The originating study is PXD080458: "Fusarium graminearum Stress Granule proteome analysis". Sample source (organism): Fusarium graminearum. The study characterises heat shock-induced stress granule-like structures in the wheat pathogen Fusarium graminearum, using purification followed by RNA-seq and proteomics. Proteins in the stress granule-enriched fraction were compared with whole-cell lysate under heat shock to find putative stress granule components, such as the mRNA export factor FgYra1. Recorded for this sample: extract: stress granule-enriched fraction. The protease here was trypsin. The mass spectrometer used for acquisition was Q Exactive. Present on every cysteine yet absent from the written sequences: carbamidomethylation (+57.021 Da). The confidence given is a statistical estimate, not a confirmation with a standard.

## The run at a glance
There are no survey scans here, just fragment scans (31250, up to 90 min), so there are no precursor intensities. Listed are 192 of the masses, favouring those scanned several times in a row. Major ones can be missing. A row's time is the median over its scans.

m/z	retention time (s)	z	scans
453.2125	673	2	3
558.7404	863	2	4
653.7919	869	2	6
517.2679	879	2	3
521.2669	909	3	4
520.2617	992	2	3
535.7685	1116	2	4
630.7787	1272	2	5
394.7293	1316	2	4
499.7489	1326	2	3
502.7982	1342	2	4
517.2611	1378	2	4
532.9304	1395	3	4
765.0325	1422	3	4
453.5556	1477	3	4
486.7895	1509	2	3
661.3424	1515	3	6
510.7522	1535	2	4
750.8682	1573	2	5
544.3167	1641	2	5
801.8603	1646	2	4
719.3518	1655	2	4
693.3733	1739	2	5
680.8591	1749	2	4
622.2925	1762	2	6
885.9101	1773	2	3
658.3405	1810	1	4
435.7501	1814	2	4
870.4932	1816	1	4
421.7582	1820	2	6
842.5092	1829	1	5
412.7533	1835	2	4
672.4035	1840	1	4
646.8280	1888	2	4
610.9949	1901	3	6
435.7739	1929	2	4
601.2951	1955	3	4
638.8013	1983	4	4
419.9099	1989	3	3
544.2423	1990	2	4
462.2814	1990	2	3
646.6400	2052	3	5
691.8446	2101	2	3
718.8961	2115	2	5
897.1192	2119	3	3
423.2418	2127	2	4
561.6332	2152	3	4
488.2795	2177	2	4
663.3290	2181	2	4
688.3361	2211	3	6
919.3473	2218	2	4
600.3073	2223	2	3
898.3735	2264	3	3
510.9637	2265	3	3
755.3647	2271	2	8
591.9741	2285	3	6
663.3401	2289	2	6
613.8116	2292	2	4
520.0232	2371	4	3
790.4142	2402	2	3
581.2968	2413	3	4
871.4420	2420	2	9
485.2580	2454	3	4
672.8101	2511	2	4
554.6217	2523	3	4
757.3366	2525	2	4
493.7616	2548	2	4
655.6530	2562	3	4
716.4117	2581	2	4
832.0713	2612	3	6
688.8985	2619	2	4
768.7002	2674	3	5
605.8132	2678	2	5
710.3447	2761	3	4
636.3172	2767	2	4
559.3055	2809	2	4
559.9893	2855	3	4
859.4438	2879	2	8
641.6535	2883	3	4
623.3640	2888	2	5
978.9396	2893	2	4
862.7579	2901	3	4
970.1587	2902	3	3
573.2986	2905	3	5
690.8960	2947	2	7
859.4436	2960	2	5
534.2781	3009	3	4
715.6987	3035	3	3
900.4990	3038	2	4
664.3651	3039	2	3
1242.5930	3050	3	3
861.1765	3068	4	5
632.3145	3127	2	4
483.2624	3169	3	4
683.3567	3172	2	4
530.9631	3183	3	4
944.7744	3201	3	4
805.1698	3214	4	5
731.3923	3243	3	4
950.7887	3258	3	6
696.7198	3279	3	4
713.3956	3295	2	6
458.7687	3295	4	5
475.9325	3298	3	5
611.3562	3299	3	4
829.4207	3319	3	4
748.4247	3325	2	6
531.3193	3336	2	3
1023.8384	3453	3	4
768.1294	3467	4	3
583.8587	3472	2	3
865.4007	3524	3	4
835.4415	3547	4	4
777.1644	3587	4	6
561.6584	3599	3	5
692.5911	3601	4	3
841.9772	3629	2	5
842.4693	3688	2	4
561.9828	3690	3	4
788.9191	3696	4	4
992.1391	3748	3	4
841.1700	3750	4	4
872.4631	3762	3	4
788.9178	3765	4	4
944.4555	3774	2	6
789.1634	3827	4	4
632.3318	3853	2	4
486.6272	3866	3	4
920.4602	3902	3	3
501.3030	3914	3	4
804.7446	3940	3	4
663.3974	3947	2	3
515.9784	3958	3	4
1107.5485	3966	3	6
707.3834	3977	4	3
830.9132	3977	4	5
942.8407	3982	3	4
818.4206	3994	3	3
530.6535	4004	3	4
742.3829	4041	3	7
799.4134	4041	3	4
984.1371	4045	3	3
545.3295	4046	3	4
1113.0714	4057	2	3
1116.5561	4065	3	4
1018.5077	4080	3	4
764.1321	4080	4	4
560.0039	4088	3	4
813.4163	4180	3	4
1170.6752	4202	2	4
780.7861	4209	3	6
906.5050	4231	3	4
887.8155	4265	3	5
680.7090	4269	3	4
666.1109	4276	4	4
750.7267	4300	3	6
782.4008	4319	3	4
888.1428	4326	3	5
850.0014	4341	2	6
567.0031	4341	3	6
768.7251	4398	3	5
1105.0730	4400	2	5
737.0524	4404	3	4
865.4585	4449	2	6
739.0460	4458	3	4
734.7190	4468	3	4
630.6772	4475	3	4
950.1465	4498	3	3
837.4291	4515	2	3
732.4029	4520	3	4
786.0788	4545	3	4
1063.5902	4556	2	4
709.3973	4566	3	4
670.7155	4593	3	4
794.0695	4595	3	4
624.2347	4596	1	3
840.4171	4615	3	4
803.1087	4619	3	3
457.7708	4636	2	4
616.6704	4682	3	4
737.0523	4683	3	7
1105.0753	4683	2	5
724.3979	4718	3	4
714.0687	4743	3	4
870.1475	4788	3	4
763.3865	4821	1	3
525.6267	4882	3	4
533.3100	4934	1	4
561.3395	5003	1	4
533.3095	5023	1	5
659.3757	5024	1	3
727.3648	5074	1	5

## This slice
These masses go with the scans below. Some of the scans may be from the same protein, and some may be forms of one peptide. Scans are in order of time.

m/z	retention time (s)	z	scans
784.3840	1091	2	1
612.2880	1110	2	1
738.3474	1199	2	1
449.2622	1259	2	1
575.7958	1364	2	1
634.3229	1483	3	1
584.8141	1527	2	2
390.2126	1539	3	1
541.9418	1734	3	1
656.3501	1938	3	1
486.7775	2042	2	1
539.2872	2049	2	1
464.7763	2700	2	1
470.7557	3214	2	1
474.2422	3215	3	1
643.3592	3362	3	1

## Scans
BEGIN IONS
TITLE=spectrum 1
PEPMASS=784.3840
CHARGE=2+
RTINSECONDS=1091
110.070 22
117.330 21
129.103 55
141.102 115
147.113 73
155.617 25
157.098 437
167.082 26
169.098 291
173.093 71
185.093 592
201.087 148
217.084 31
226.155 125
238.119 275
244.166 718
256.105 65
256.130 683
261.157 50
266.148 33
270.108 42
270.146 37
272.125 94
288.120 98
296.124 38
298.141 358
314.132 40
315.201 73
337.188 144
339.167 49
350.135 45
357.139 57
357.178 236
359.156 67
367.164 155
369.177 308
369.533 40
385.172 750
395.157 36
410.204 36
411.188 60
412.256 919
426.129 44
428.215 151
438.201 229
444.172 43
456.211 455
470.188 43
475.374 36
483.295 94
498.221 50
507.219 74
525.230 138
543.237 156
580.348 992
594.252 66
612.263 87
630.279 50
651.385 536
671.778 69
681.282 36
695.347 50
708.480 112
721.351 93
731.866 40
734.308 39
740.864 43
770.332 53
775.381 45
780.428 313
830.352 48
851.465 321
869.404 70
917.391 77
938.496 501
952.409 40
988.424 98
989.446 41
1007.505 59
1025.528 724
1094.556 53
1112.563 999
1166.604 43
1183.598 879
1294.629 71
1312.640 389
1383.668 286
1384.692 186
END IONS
Identified fragments:
y1 147.11
y2 244.17
y3 315.20
y4 412.26
y5 483.30
y6 580.35
y7 651.39
y8 780.43
y9 851.47
y10 938.50
y11 1025.53
y12 1112.56
y13 1183.60
y14 1312.64
y15 1383.67
y16++ 740.86
b2 185.09
b3 256.13
b4 385.17
b5 456.21
b6 543.24
b7 630.28
b10 917.39
b11 988.42
y1-H2O 129.10
y2-H2O 226.16
y12-H2O 1094.56
y14-H2O 1294.63
y16-H2O++ 731.87
b2-H2O 167.08
b3-H2O 238.12
b4-H2O 367.16
b5-H2O 438.20
b6-H2O 525.23
b7-H2O 612.26
b9-H2O 770.33
a2 157.10
a4 357.18
a5 428.22
prec-H2O++ 775.38
internal PA-CO 141.10
internal PA 169.10
internal AE-CO 173.09
internal AE 201.09
internal EAS-H2O 270.11
internal AEA 272.13
internal EAS 288.12
internal PAE 298.14
internal APAP 337.19
internal AEAS 359.16
internal PAEA 369.18
Peptide matches:
1) SPAEASSSAEAPAPAPK (99%)

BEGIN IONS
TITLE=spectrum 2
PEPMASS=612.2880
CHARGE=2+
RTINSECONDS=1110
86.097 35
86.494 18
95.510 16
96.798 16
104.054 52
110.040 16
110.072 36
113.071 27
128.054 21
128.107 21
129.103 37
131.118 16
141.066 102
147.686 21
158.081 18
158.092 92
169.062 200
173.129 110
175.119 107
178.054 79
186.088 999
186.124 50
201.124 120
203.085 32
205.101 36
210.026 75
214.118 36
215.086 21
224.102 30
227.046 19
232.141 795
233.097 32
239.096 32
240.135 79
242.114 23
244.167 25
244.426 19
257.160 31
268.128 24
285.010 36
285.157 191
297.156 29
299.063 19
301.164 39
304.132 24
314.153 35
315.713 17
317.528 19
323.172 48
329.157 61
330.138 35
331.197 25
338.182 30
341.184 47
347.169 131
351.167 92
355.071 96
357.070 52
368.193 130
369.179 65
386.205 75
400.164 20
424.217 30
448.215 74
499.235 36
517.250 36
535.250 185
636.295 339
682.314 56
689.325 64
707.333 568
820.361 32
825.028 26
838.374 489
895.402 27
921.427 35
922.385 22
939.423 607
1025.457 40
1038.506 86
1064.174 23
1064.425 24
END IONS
Identified fragments:
y1 175.12
y2 232.14
y3 347.17
y4 448.22
y5 535.25
y6 636.30
y7 707.33
y8 838.37
y9 939.42
b2 186.09
b3 285.16
b4 386.21
b5 517.25
b7 689.33
y3-H2O 329.16
y3-NH3 330.14
y8-H2O 820.36
b2-NH3 169.06
b3-NH3 268.13
b4-H2O 368.19
b4-NH3 369.18
b5-H2O 499.24
a2 158.09
a3 257.16
internal VT-CO 173.13
internal NV-CO 186.12
internal VT 201.12
internal MA 203.09
internal TM-CO 205.10
internal NV 214.12
internal TM-H2O 215.09
internal TM 233.10
internal TMA 304.13
immonium M 104.05
Peptide matches:
1) ANVTMATSTN[+0.9840]GR (99%)

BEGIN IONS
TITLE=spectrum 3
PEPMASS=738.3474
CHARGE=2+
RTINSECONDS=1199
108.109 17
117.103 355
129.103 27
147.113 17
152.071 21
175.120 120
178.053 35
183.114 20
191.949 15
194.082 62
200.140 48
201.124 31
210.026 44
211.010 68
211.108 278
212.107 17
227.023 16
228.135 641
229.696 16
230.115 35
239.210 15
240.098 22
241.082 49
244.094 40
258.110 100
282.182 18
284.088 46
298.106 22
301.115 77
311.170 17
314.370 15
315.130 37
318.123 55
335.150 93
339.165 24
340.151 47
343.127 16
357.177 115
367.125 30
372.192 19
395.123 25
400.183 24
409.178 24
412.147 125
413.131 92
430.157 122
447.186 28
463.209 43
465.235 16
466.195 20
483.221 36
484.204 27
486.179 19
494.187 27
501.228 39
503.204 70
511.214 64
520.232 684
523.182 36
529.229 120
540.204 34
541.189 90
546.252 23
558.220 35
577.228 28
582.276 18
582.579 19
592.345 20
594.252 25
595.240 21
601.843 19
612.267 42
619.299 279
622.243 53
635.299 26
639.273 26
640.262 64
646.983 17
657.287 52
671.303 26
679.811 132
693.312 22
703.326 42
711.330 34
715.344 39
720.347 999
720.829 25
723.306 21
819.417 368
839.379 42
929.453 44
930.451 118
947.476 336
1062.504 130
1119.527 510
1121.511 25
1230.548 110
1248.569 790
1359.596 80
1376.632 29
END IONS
Identified fragments:
y1 175.12
y2 335.15
y3 463.21
y4 520.23
y5 619.30
y6 720.35
y7 819.42
y8 947.48
y9 1062.50
y10 1119.53
y11 1248.57
y12 1376.63
b2 228.14
b3 357.18
b5 529.23
b6 657.29
y2-NH3 318.12
y4-NH3 503.20
y6-NH3 703.33
y8-NH3 930.45
y8-H2O++ 465.24
y11-H2O 1230.55
y12-NH3 1359.60
y12-H2O++ 679.81
b2-NH3 211.11
b3-H2O 339.17
b3-NH3 340.15
b5-H2O 511.21
b6-H2O 639.27
b6-NH3 640.26
a2 200.14
a5 501.23
internal VT-H2O 183.11
internal VT 201.12
internal QE-CO 230.12
internal QE-H2O 240.10
internal DQ 244.09
internal QE 258.11
internal GDQ 301.12
internal QEG 315.13
internal GDQV 400.18
internal QEGD 430.16
Peptide matches:
1) VQEGDQVTVGQCR (99%)

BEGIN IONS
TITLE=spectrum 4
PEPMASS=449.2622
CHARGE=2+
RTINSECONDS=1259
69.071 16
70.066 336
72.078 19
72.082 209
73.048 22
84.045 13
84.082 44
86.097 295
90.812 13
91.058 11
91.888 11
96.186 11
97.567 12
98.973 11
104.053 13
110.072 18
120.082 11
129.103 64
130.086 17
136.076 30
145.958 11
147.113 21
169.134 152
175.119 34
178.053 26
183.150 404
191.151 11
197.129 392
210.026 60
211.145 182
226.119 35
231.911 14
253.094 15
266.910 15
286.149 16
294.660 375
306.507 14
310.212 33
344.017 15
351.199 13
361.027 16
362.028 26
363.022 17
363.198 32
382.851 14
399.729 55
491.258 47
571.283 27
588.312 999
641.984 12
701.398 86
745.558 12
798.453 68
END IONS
Identified fragments:
y1 175.12
y3 363.20
y4 491.26
y5 588.31
y5++ 294.66
y6 701.40
y6++ 351.20
y7 798.45
y7++ 399.73
b2 197.13
b3 310.21
y5-NH3 571.28
y5-NH3++ 286.15
a2 169.13
internal PI-CO 183.15
internal PI 211.15
internal PQ 226.12
immonium P 70.07
immonium V 72.08
immonium Q-NH3 84.05
immonium L/I 86.10
Peptide matches:
1) VPIPQSTR (99%)

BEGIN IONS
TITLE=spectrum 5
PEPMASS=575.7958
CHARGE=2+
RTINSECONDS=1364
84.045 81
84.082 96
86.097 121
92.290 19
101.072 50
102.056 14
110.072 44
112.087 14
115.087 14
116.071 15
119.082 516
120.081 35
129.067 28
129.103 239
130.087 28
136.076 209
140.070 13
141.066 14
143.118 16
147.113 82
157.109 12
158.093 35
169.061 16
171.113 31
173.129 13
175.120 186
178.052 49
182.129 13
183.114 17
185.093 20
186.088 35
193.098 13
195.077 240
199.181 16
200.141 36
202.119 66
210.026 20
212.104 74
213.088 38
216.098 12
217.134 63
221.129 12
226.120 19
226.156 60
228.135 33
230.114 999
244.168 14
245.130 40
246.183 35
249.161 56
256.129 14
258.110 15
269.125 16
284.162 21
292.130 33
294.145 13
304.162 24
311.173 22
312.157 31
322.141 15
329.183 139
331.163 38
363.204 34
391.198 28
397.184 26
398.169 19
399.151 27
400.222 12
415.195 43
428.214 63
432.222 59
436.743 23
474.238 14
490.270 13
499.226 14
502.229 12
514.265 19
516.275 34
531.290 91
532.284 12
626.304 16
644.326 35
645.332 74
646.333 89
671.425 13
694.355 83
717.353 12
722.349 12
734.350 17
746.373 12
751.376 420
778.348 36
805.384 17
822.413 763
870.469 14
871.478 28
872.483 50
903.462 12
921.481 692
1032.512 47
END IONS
Identified fragments:
y1 175.12
y2 304.16
y3 432.22
y4 531.29
y5 694.36
y6 751.38
y7 822.41
y8 921.48
b2 230.11
b3 329.18
b4 400.22
y1-H2O 157.11
y1-NH3 158.09
y3-NH3 415.20
y4-NH3 514.27
y6-NH3 734.35
y7-NH3 805.38
y9-NH3 1032.51
b2-H2O 212.10
b2-NH3 213.09
b3-H2O 311.17
b3-NH3 312.16
a2 202.12
internal AG 129.07
internal VA-CO 143.12
internal VA 171.11
internal QV-CO 200.14
internal QV 228.14
internal QE 258.11
internal AGY 292.13
internal YVQ 391.20
immonium E-H2O 84.05
immonium Q 101.07
immonium E 102.06
immonium R-NH3 112.09
immonium Y 136.08
Peptide matches:
1) TQVAGYVQER (99%)

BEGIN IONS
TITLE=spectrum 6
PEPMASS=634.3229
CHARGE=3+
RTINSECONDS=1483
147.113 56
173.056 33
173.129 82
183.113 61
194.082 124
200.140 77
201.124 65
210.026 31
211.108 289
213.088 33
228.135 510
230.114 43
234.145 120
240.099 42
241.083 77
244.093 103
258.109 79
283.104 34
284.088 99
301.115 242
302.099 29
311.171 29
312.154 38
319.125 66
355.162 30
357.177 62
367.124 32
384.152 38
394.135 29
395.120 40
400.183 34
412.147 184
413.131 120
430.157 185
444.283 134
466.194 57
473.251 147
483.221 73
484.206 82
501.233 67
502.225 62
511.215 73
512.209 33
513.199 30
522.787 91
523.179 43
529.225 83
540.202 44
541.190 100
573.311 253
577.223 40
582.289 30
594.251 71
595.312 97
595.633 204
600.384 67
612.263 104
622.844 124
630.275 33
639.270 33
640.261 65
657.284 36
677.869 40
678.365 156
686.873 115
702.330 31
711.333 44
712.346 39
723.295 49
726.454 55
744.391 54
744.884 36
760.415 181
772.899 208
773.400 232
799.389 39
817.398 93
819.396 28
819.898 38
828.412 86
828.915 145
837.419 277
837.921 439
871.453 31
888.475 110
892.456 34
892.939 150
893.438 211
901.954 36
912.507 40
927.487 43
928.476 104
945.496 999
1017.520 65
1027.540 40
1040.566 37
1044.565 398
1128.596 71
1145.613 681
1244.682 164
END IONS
Relative to scan 3, the neutral mass is about 425.27 Da heavier. Recurring here: scan 3's b2, b3, b5 and b6. Moved by the same mass: scan 3's y1 to 600.38 (y5 here), y2 to 760.42 (y6 here), y3 to 888.48 (y7 here), y4 to 945.50 (y8 here), y5 to 1044.57 (y9 here).
Identified fragments:
y1 147.11
y2 234.15
y4 444.28
y5 600.38
y6 760.42
y7 888.48
y8 945.50
y8++ 473.25
y9 1044.57
y9++ 522.79
y10 1145.61
y10++ 573.31
y11 1244.68
y11++ 622.84
y12++ 686.87
y13++ 744.39
y14++ 772.90
y15++ 837.42
b2 228.14
b3 357.18
b5 529.23
b6 657.28
y7-NH3 871.45
y8-H2O 927.49
y8-NH3 928.48
y9-NH3 1027.54
y10-NH3 1128.60
y12-H2O++ 677.87
y12-NH3++ 678.37
y15-H2O++ 828.41
y16-NH3++ 892.94
b2-NH3 211.11
b5-H2O 511.22
b6-H2O 639.27
b6-NH3 640.26
a2 200.14
a5 501.23
internal GD 173.06
internal VT-CO 173.13
internal VT-H2O 183.11
internal VT 201.12
internal QE-CO 230.11
internal QE-H2O 240.10
internal DQ 244.09
internal QE 258.11
internal EGD-H2O 284.09
internal GDQ 301.12
internal EGD 302.10
internal GDQV 400.18
internal QEGD 430.16
y14++ 13C 773.40
y15-H2O++ 13C 828.92
y15++ 13C 837.92
y16-NH3++ 13C 893.44
Peptide matches:
1) VQEGDQVTVGQCRPLSK (99%)

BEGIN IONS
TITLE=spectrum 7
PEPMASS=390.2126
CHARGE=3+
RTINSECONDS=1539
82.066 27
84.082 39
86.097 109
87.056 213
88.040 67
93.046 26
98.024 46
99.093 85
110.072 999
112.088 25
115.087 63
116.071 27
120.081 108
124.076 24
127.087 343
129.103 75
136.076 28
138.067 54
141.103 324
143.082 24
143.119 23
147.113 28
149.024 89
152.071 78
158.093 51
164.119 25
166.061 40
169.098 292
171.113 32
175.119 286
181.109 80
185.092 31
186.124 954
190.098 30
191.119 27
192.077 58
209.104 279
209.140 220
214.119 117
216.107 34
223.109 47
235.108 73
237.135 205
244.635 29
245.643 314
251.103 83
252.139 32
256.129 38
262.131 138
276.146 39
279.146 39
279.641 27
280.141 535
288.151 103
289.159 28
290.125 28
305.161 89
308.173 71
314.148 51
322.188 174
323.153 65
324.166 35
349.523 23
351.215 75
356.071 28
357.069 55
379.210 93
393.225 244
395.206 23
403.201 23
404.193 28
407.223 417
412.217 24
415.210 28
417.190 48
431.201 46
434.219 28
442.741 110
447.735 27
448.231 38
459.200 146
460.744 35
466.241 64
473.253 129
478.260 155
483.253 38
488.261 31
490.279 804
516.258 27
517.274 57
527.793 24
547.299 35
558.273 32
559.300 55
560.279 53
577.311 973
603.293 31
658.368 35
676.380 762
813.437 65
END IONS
Identified fragments:
y1 175.12
y2 322.19
y3 393.23
y4 490.28
y4++ 245.64
y5 577.31
y5++ 289.16
y6 676.38
y7 813.44
y7++ 407.22
y8++ 442.74
y9++ 478.26
y10++ 527.79
b2 214.12
y1-NH3 158.09
y2-NH3 305.16
y4-NH3 473.25
y5-H2O 559.30
y5-NH3 560.28
y6-H2O 658.37
b6-NH3++ 288.15
a1 87.06
a2 186.12
internal AA-CO 115.09
internal PA-CO 141.10
internal AA 143.08
internal VA-CO 143.12
internal PA 169.10
internal VA 171.11
internal AH-CO 181.11
internal SP 185.09
internal AH 209.10
internal HV-CO 209.14
internal HV 237.14
internal SPA 256.13
internal AAH 280.14
internal AHV 308.17
internal HVS 324.17
internal VAAH 379.21
internal AHVS 395.21
internal SPAF 403.20
immonium H 110.07
immonium R-NH3 112.09
immonium F 120.08
Peptide matches:
1) NVAAHVSPAFR (99%)

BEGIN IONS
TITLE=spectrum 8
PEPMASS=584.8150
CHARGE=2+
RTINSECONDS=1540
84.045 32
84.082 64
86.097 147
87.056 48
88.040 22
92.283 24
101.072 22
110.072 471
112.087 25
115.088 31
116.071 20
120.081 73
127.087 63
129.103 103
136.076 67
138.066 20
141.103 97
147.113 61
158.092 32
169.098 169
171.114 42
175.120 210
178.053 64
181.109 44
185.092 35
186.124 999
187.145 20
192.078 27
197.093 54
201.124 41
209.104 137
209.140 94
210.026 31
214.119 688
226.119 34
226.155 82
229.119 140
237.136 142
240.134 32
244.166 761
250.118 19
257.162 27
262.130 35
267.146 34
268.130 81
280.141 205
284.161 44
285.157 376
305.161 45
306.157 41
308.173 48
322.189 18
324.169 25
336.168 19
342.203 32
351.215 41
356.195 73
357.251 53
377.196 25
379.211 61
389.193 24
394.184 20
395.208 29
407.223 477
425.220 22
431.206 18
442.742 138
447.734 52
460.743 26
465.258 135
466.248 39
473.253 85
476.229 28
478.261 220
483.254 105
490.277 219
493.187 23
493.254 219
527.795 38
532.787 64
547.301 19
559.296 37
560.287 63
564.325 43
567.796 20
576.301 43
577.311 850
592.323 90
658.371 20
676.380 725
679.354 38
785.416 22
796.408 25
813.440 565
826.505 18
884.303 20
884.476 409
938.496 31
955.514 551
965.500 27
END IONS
The same neutral mass as scan 7, in a different charge state and at about the same time. The peaks in common include that scan's y4, y5, y6, y7, y7++, y8++, y9++ and y10++.
Identified fragments:
y1 175.12
y2 322.19
y4 490.28
y5 577.31
y6 676.38
y7 813.44
y7++ 407.22
y8 884.48
y8++ 442.74
y9 955.51
y9++ 478.26
y10++ 527.80
b2 214.12
b3 285.16
b4 356.20
b5 493.25
b6 592.32
b7 679.35
y1-NH3 158.09
y2-NH3 305.16
y4-NH3 473.25
y5-H2O 559.30
y5-NH3 560.29
y6-H2O 658.37
y7-NH3 796.41
y9-NH3 938.50
b2-NH3 197.09
b3-H2O 267.15
b3-NH3 268.13
b5-NH3 476.23
a1 87.06
a2 186.12
a3 257.16
a5 465.26
a6 564.33
prec-NH3++ 576.30
internal PA-CO 141.10
internal PA 169.10
internal VA 171.11
internal AH-CO 181.11
internal SP 185.09
internal AH 209.10
internal HV-CO 209.14
internal HV 237.14
internal AAH 280.14
internal VSP 284.16
internal HVS-H2O 306.16
internal AHV 308.17
internal HVS 324.17
internal VAAH 379.21
internal AHVS 395.21
immonium H 110.07
immonium R-NH3 112.09
immonium F 120.08
Peptide matches:
1) NVAAHVSPAFR (99%)

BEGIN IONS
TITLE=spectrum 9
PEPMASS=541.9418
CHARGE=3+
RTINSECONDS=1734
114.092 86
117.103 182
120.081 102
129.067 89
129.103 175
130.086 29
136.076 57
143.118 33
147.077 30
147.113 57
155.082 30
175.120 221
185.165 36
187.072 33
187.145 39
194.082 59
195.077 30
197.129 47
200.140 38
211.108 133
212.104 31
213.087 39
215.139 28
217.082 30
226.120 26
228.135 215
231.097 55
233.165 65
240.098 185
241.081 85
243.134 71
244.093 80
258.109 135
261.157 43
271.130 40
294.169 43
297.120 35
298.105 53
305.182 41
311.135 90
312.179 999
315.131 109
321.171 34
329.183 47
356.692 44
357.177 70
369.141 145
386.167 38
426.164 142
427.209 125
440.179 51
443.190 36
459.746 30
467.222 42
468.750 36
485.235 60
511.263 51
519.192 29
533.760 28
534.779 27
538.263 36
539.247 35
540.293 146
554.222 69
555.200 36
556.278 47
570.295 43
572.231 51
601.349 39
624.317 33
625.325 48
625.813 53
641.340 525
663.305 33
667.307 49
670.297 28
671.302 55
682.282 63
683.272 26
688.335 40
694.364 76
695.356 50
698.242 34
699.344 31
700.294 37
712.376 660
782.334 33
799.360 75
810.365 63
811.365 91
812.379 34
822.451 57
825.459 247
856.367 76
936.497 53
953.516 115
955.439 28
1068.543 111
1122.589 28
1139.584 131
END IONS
Identified fragments:
y1 175.12
y2 312.18
y3 427.21
y4 540.29
y5 641.34
y5++ 321.17
y6 712.38
y6++ 356.69
y7 825.46
y8 953.52
y9 1068.54
y9++ 534.78
y10 1139.58
y10++ 570.30
b2 228.14
b3 357.18
b4 485.24
b5 556.28
b6 671.30
b7 799.36
y2-H2O 294.17
y5-NH3 624.32
y6-H2O 694.36
y6-NH3 695.36
y8-NH3 936.50
y8-NH3++ 468.75
y11-H2O++ 625.33
y11-NH3++ 625.81
b2-NH3 211.11
b4-H2O 467.22
b5-H2O 538.26
b5-NH3 539.25
b7-NH3 782.33
a2 200.14
a3 329.18
internal AD 187.07
internal TL-CO 187.15
internal TL-H2O 197.13
internal TL 215.14
internal QE-H2O 240.10
internal DQ 244.09
internal QE 258.11
internal QAD 315.13
internal QEQ 386.17
internal QADQ 443.19
Peptide matches:
1) VQEQADQLATLDHR (99%)

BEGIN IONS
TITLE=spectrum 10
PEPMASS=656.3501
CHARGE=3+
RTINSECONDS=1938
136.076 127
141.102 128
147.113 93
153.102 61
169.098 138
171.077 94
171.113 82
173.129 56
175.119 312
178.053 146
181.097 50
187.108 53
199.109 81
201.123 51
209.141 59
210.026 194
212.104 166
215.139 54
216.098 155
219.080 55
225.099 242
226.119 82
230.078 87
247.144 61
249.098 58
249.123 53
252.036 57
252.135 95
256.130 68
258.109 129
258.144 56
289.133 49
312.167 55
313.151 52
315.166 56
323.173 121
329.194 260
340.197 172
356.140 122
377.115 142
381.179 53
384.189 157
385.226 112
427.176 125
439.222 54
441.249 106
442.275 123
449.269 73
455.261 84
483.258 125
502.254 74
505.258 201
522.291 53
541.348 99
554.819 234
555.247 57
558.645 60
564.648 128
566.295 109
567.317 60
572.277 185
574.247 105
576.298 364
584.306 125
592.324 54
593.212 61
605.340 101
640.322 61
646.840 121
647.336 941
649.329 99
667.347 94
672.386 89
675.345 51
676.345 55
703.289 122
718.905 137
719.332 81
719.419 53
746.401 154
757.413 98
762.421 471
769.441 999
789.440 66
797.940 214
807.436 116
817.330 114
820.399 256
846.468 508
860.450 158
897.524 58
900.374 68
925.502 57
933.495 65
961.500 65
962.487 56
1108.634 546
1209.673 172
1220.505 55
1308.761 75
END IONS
Identified fragments:
y1 175.12
y3 329.19
y4 442.28
y5 541.35
y6 672.39
y7 769.44
y7++ 385.23
y8 897.52
y8++ 449.27
y10 1108.63
y10++ 554.82
y11 1209.67
y11++ 605.34
y12 1308.76
y14++ 718.91
y15++ 762.42
y16++ 797.94
y17++ 846.47
y17+++ 564.65
y3-NH3 312.17
y16-NH3++ 789.44
b3-H2O 258.11
internal ASG 216.10
internal PAS 256.13
internal TPN 313.15
internal SGAV 315.17
internal PNK 340.20
internal PASGA 384.19
internal TPNK 441.25
internal PASGAV 483.26
Peptide matches:
1) SSTPASGAVTPNKPMVIPGR (99%)

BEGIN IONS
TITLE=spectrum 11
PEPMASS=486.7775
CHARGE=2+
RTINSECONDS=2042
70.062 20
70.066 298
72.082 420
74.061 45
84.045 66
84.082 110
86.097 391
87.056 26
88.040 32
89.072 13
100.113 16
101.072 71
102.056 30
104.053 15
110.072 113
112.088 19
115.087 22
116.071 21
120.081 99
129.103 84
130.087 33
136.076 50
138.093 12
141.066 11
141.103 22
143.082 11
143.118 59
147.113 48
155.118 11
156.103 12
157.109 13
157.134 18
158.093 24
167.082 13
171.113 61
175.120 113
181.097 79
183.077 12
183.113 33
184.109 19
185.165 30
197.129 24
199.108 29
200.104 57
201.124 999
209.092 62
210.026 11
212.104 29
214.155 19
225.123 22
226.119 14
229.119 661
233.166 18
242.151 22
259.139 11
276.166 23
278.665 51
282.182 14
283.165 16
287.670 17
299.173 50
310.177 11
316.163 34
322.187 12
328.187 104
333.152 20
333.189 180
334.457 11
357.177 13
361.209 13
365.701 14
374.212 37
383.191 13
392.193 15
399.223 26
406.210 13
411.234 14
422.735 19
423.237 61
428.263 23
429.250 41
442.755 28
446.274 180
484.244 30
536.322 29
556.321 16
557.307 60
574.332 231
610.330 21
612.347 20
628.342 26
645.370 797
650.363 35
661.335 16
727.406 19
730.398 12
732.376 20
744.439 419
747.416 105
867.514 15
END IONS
Identified fragments:
y1 175.12
y2 276.17
y3 333.19
y4 446.27
y5 574.33
y5++ 287.67
y6 645.37
y7 744.44
b2 229.12
b3 328.19
b4 399.22
y1-H2O 157.11
y1-NH3 158.09
y2-NH3 259.14
y3-NH3 316.16
y4-H2O 428.26
y4-NH3 429.25
y5-H2O 556.32
y5-NH3 557.31
y5-H2O++ 278.67
y6-NH3 628.34
y7-NH3 727.41
b3-H2O 310.18
a1 88.04
a2 201.12
internal VA-CO 143.12
internal VA 171.11
internal AQ 200.10
internal QI-CO 214.16
internal QI 242.15
internal VAQ 299.17
immonium V 72.08
immonium T 74.06
immonium Q-NH3 84.05
immonium L/I 86.10
immonium Q 101.07
immonium R-NH3 112.09
Peptide matches:
1) DLVAQIGTR (99%)
Looks chimeric with: EPPNITFR (2+, m/z 487.26): y2 322.19, y3 423.24, y4 536.32, y5 650.36, y6 747.42

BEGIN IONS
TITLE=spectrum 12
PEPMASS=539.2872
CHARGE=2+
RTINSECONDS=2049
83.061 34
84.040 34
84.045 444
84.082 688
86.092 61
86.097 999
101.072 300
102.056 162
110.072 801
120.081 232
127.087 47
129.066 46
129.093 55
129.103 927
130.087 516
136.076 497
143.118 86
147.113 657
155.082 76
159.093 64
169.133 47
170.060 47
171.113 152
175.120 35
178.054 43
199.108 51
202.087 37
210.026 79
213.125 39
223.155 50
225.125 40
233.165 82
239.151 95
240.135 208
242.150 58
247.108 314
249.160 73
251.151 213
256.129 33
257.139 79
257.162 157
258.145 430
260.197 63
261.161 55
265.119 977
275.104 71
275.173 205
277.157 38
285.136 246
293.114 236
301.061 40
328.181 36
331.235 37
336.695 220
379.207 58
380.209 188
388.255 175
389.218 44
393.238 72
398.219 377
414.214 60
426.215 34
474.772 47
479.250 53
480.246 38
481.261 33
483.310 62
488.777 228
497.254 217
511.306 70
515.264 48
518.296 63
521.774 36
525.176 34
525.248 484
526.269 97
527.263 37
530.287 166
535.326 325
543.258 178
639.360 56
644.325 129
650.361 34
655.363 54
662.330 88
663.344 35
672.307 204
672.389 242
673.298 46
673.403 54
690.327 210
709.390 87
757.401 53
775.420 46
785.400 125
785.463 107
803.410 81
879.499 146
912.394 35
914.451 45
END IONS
Identified fragments:
y1 147.11
y2 275.17
y3 388.26
y4 535.33
y5 672.39
y5++ 336.70
y6 785.46
y6++ 393.24
y7++ 474.77
b2 293.11
b4 543.26
b5 690.33
b6 803.41
y1-H2O 129.10
y1-NH3 130.09
y2-H2O 257.16
y2-NH3 258.15
y4-NH3 518.30
y5-NH3 655.36
y5-NH3++ 328.18
b2-H2O 275.10
b4-H2O 525.25
b6-H2O 785.40
b7-NH3 914.45
a1 102.06
a2 265.12
a4 515.26
a5 662.33
a6 775.42
prec-H2O++ 530.29
internal LH-CO 223.16
internal FI-CO 233.17
internal IQ 242.15
internal YL-CO 249.16
internal LH 251.15
internal HF-CO 257.14
internal FI 261.16
internal YL 277.16
internal HF 285.14
internal FIQ 389.22
internal LHF 398.22
internal YLH 414.21
internal LHFI 511.31
immonium E-H2O 84.05
immonium K-NH3 84.08
immonium L/I 86.10
immonium Q 101.07
immonium H 110.07
immonium F 120.08
immonium Y 136.08
Peptide matches:
1) EYLHFIQK (90%)

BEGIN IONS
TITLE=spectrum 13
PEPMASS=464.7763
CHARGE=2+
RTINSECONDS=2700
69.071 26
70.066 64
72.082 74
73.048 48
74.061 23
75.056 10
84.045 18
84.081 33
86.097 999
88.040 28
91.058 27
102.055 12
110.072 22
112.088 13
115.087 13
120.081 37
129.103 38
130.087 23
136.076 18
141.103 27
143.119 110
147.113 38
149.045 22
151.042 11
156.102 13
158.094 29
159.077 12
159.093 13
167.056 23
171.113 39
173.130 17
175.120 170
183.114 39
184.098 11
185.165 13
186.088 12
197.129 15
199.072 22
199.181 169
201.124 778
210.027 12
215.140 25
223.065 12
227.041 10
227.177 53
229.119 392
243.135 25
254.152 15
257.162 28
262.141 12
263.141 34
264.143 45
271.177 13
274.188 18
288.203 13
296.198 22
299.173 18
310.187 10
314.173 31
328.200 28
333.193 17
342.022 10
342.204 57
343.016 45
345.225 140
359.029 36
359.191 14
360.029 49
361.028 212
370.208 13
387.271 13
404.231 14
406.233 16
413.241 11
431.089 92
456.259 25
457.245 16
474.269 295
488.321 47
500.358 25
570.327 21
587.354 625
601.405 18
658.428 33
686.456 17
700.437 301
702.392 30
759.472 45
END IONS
Identified fragments:
y1 175.12
y2 274.19
y3 345.23
y4 474.27
y5 587.35
y6 700.44
b2 229.12
b3 342.20
y1-NH3 158.09
y2-NH3 257.16
y3-NH3 328.20
y4-H2O 456.26
y4-NH3 457.25
y5-NH3 570.33
a1 88.04
a2 201.12
internal AV-CO 143.12
internal AV 171.11
internal LI-CO 199.18
internal LE-CO 215.14
internal LI 227.18
internal LE 243.14
internal LEA 314.17
internal LEAV 413.24
immonium V 72.08
immonium E-H2O 84.05
immonium L/I 86.10
immonium E 102.06
immonium R-NH3 112.09
Peptide matches:
1) DLILEAVR (99%)

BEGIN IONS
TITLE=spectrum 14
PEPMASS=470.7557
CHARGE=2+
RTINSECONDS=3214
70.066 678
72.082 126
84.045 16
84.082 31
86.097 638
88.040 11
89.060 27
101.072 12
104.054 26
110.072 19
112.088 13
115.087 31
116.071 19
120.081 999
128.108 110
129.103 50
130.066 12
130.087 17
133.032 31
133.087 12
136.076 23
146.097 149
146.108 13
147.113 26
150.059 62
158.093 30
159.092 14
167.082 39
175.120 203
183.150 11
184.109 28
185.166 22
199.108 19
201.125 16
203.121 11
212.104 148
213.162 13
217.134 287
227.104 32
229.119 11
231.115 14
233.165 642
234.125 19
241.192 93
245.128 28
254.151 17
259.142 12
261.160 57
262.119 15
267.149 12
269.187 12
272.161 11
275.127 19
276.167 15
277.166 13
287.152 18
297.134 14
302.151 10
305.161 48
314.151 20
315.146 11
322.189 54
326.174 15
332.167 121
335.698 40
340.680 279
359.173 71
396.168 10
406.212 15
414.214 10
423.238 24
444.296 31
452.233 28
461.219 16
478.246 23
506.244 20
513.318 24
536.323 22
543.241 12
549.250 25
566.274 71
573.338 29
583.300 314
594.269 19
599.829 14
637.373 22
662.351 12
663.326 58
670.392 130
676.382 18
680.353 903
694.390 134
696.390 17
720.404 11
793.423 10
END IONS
Identified fragments:
y1 175.12
y2 322.19
y4 583.30
y5 680.35
y5++ 340.68
b2 261.16
y1-NH3 158.09
y2-NH3 305.16
y3-NH3 452.23
y4-NH3 566.27
y5-NH3 663.33
y5-NH3++ 332.17
a2 233.17
internal PN-CO 184.11
internal PN 212.10
internal NF-CO 234.13
internal NF 262.12
internal PNF 359.17
internal PNFF 506.24
immonium P 70.07
immonium L/I 86.10
immonium R-NH3 112.09
immonium F 120.08
Peptide matches:
1) FLPNFFR (98%)

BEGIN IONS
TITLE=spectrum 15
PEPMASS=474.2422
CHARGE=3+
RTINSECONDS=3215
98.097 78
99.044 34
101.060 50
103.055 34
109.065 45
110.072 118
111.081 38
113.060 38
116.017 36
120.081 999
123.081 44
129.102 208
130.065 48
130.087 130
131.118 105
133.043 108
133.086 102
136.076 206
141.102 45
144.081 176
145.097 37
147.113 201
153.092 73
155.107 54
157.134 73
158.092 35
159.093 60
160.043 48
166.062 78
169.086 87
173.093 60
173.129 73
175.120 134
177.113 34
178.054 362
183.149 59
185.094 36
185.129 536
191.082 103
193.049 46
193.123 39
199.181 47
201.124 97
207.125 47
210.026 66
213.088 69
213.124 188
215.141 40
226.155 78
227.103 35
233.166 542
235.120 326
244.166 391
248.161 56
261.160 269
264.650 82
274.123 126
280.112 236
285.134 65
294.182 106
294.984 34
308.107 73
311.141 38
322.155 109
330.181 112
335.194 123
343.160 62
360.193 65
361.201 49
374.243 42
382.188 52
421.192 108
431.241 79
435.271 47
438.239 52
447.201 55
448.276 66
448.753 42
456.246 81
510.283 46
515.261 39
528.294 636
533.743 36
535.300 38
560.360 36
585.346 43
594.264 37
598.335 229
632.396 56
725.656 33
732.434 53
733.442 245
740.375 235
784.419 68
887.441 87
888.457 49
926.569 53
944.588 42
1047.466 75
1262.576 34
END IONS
Identified fragments:
y1 147.11
y2 294.18
y3 431.24
y4 528.29
y4++ 264.65
y6 740.38
y7 887.44
y8 1047.47
b2 261.16
b3 374.24
y1-H2O 129.10
y1-NH3 130.09
y4-H2O 510.28
a2 233.17
internal PHF 382.19
internal FIC 421.19
internal PDPH 447.20
internal PDPHF 594.26
immonium H 110.07
immonium F 120.08
immonium C(cam) 133.04
Peptide matches:
1) IFICFPDPHFK (99%)

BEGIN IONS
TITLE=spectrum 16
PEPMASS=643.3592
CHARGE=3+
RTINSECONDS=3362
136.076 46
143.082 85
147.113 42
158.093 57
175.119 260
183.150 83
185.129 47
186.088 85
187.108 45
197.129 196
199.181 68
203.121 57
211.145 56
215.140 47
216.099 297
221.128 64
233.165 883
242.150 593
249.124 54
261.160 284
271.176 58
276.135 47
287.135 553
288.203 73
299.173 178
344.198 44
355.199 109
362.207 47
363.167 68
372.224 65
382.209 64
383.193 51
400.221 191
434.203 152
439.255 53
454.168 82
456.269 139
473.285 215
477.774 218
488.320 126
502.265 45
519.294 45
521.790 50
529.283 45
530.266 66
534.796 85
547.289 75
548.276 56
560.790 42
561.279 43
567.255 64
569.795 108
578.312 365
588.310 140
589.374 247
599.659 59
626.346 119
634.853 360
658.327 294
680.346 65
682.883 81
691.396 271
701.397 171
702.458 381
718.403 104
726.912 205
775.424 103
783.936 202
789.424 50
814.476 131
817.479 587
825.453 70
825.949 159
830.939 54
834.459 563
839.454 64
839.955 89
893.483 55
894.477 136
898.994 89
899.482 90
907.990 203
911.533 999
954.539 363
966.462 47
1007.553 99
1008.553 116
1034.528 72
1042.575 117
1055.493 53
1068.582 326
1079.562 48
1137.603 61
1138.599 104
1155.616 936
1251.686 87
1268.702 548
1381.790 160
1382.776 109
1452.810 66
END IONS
Identified fragments:
y1 175.12
y2 288.20
y4 488.32
y5 589.37
y6 702.46
y7 817.48
y8 954.54
y8++ 477.77
y9 1068.58
y9++ 534.80
y10 1155.62
y10++ 578.31
y11 1268.70
y11++ 634.85
y12 1381.79
y12++ 691.40
y13 1452.81
y13++ 726.91
y14++ 783.94
y15++ 834.46
y16++ 907.99
b2 261.16
b3 362.21
b5 547.29
y1-NH3 158.09
y2-NH3 271.18
y10-H2O 1137.60
y10-NH3++ 569.80
y11-NH3++ 626.35
y12-NH3++ 682.88
y13-NH3++ 718.40
y14-NH3++ 775.42
y15-H2O++ 825.45
y15-NH3++ 825.95
y16-H2O++ 898.99
y16-NH3++ 899.48
b3-H2O 344.20
b5-H2O 529.28
b5-NH3 530.27
a2 233.17
a5 519.29
internal AL 185.13
internal NA 186.09
internal IT-H2O 197.13
internal IT 215.14
internal TN 216.10
internal FT-CO 221.13
internal FT 249.12
internal TNA 287.14
internal NAL 299.17
internal FTN 363.17
internal TNAL 400.22
internal FTNA 434.20
internal SNHD 454.17
Peptide matches:
1) IFTNALLSNHDITSIIR (99%)
Looks chimeric with: AAVMPLLDLGQR (2+, m/z 642.36): b2 143.08, b3 242.15, y4 473.29, y5 588.31, y6 701.40, y7 814.48, y8 911.53, y9 1042.58

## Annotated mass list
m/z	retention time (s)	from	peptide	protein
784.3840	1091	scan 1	SPAEASSSAEAPAPAPK	K Homology domain-containing protein (A0A9N8RHU7)
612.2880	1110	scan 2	ANVTMATSTN[+0.9840]GR	K Homology domain-containing protein (A0A9N8RHU7)
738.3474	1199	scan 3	VQEGDQVTVGQCR	Small ribosomal subunit protein uS17 N-terminal domain-containing protein (A0A4E9EL29)
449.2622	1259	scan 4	VPIPQSTR	K Homology domain-containing protein (A0A9N8RHU7)
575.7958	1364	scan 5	TQVAGYVQER	TRM8
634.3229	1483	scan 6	VQEGDQVTVGQCRPLSK	Small ribosomal subunit protein uS17 N-terminal domain-containing protein (A0A4E9EL29)
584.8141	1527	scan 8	NVAAHVSPAFR	Small ribosomal subunit protein uS17 N-terminal domain-containing protein (A0A4E9EL29)
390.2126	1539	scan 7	NVAAHVSPAFR	Small ribosomal subunit protein uS17 N-terminal domain-containing protein (A0A4E9EL29)
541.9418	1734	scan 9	VQEQADQLATLDHR	DASH complex subunit SPC34 (A0A2H3H213)
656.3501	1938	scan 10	SSTPASGAVTPNKPMVIPGR	K Homology domain-containing protein (A0A9N8RHU7)
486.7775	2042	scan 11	DLVAQIGTR	K Homology domain-containing protein (A0A9N8RHU7)
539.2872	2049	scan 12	EYLHFIQK	Small ribosomal subunit protein uS17 N-terminal domain-containing protein (A0A4E9EL29)
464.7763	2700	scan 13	DLILEAVR	K Homology domain-containing protein (A0A9N8RHU7)
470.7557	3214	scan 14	FLPNFFR	TRM8
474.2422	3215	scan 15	IFICFPDPHFK	TRM8
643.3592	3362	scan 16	IFTNALLSNHDITSIIR	DASH complex subunit SPC34 (A0A2H3H213)

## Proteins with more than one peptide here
- Scans 1, 2, 4, 10, 11 and 13: 6 peptides of K Homology domain-containing protein (MDCFG202_LOCUS369257, A0A9N8RHU7, Gibberella zeae). These scans cover residues 41-57, 108-127, 162-173, 191-199, 204-211 and 1255-1262 of its 1270 residues.
- Scans 3, 6, 7, 8 and 12: 4 peptides of Small ribosomal subunit protein uS17 N-terminal domain-containing protein (FUG_LOCUS541958, A0A4E9EL29, Gibberella zeae). These scans cover residues 118-125 and 135-162 of its 185 residues.
- Scans 5, 14 and 15: 3 peptides of tRNA (guanine-N(7)-)-methyltransferase (TRM8, A0A2H3GN21, Gibberella zeae). These scans cover residues 116-125, 151-157 and 164-174 of its 1511 residues.
- Scans 9 and 16: 2 peptides of DASH complex subunit SPC34 (FUG_LOCUS296826, A0A2H3H213, Gibberella zeae). These scans cover residues 28-44 and 178-191 of its 244 residues.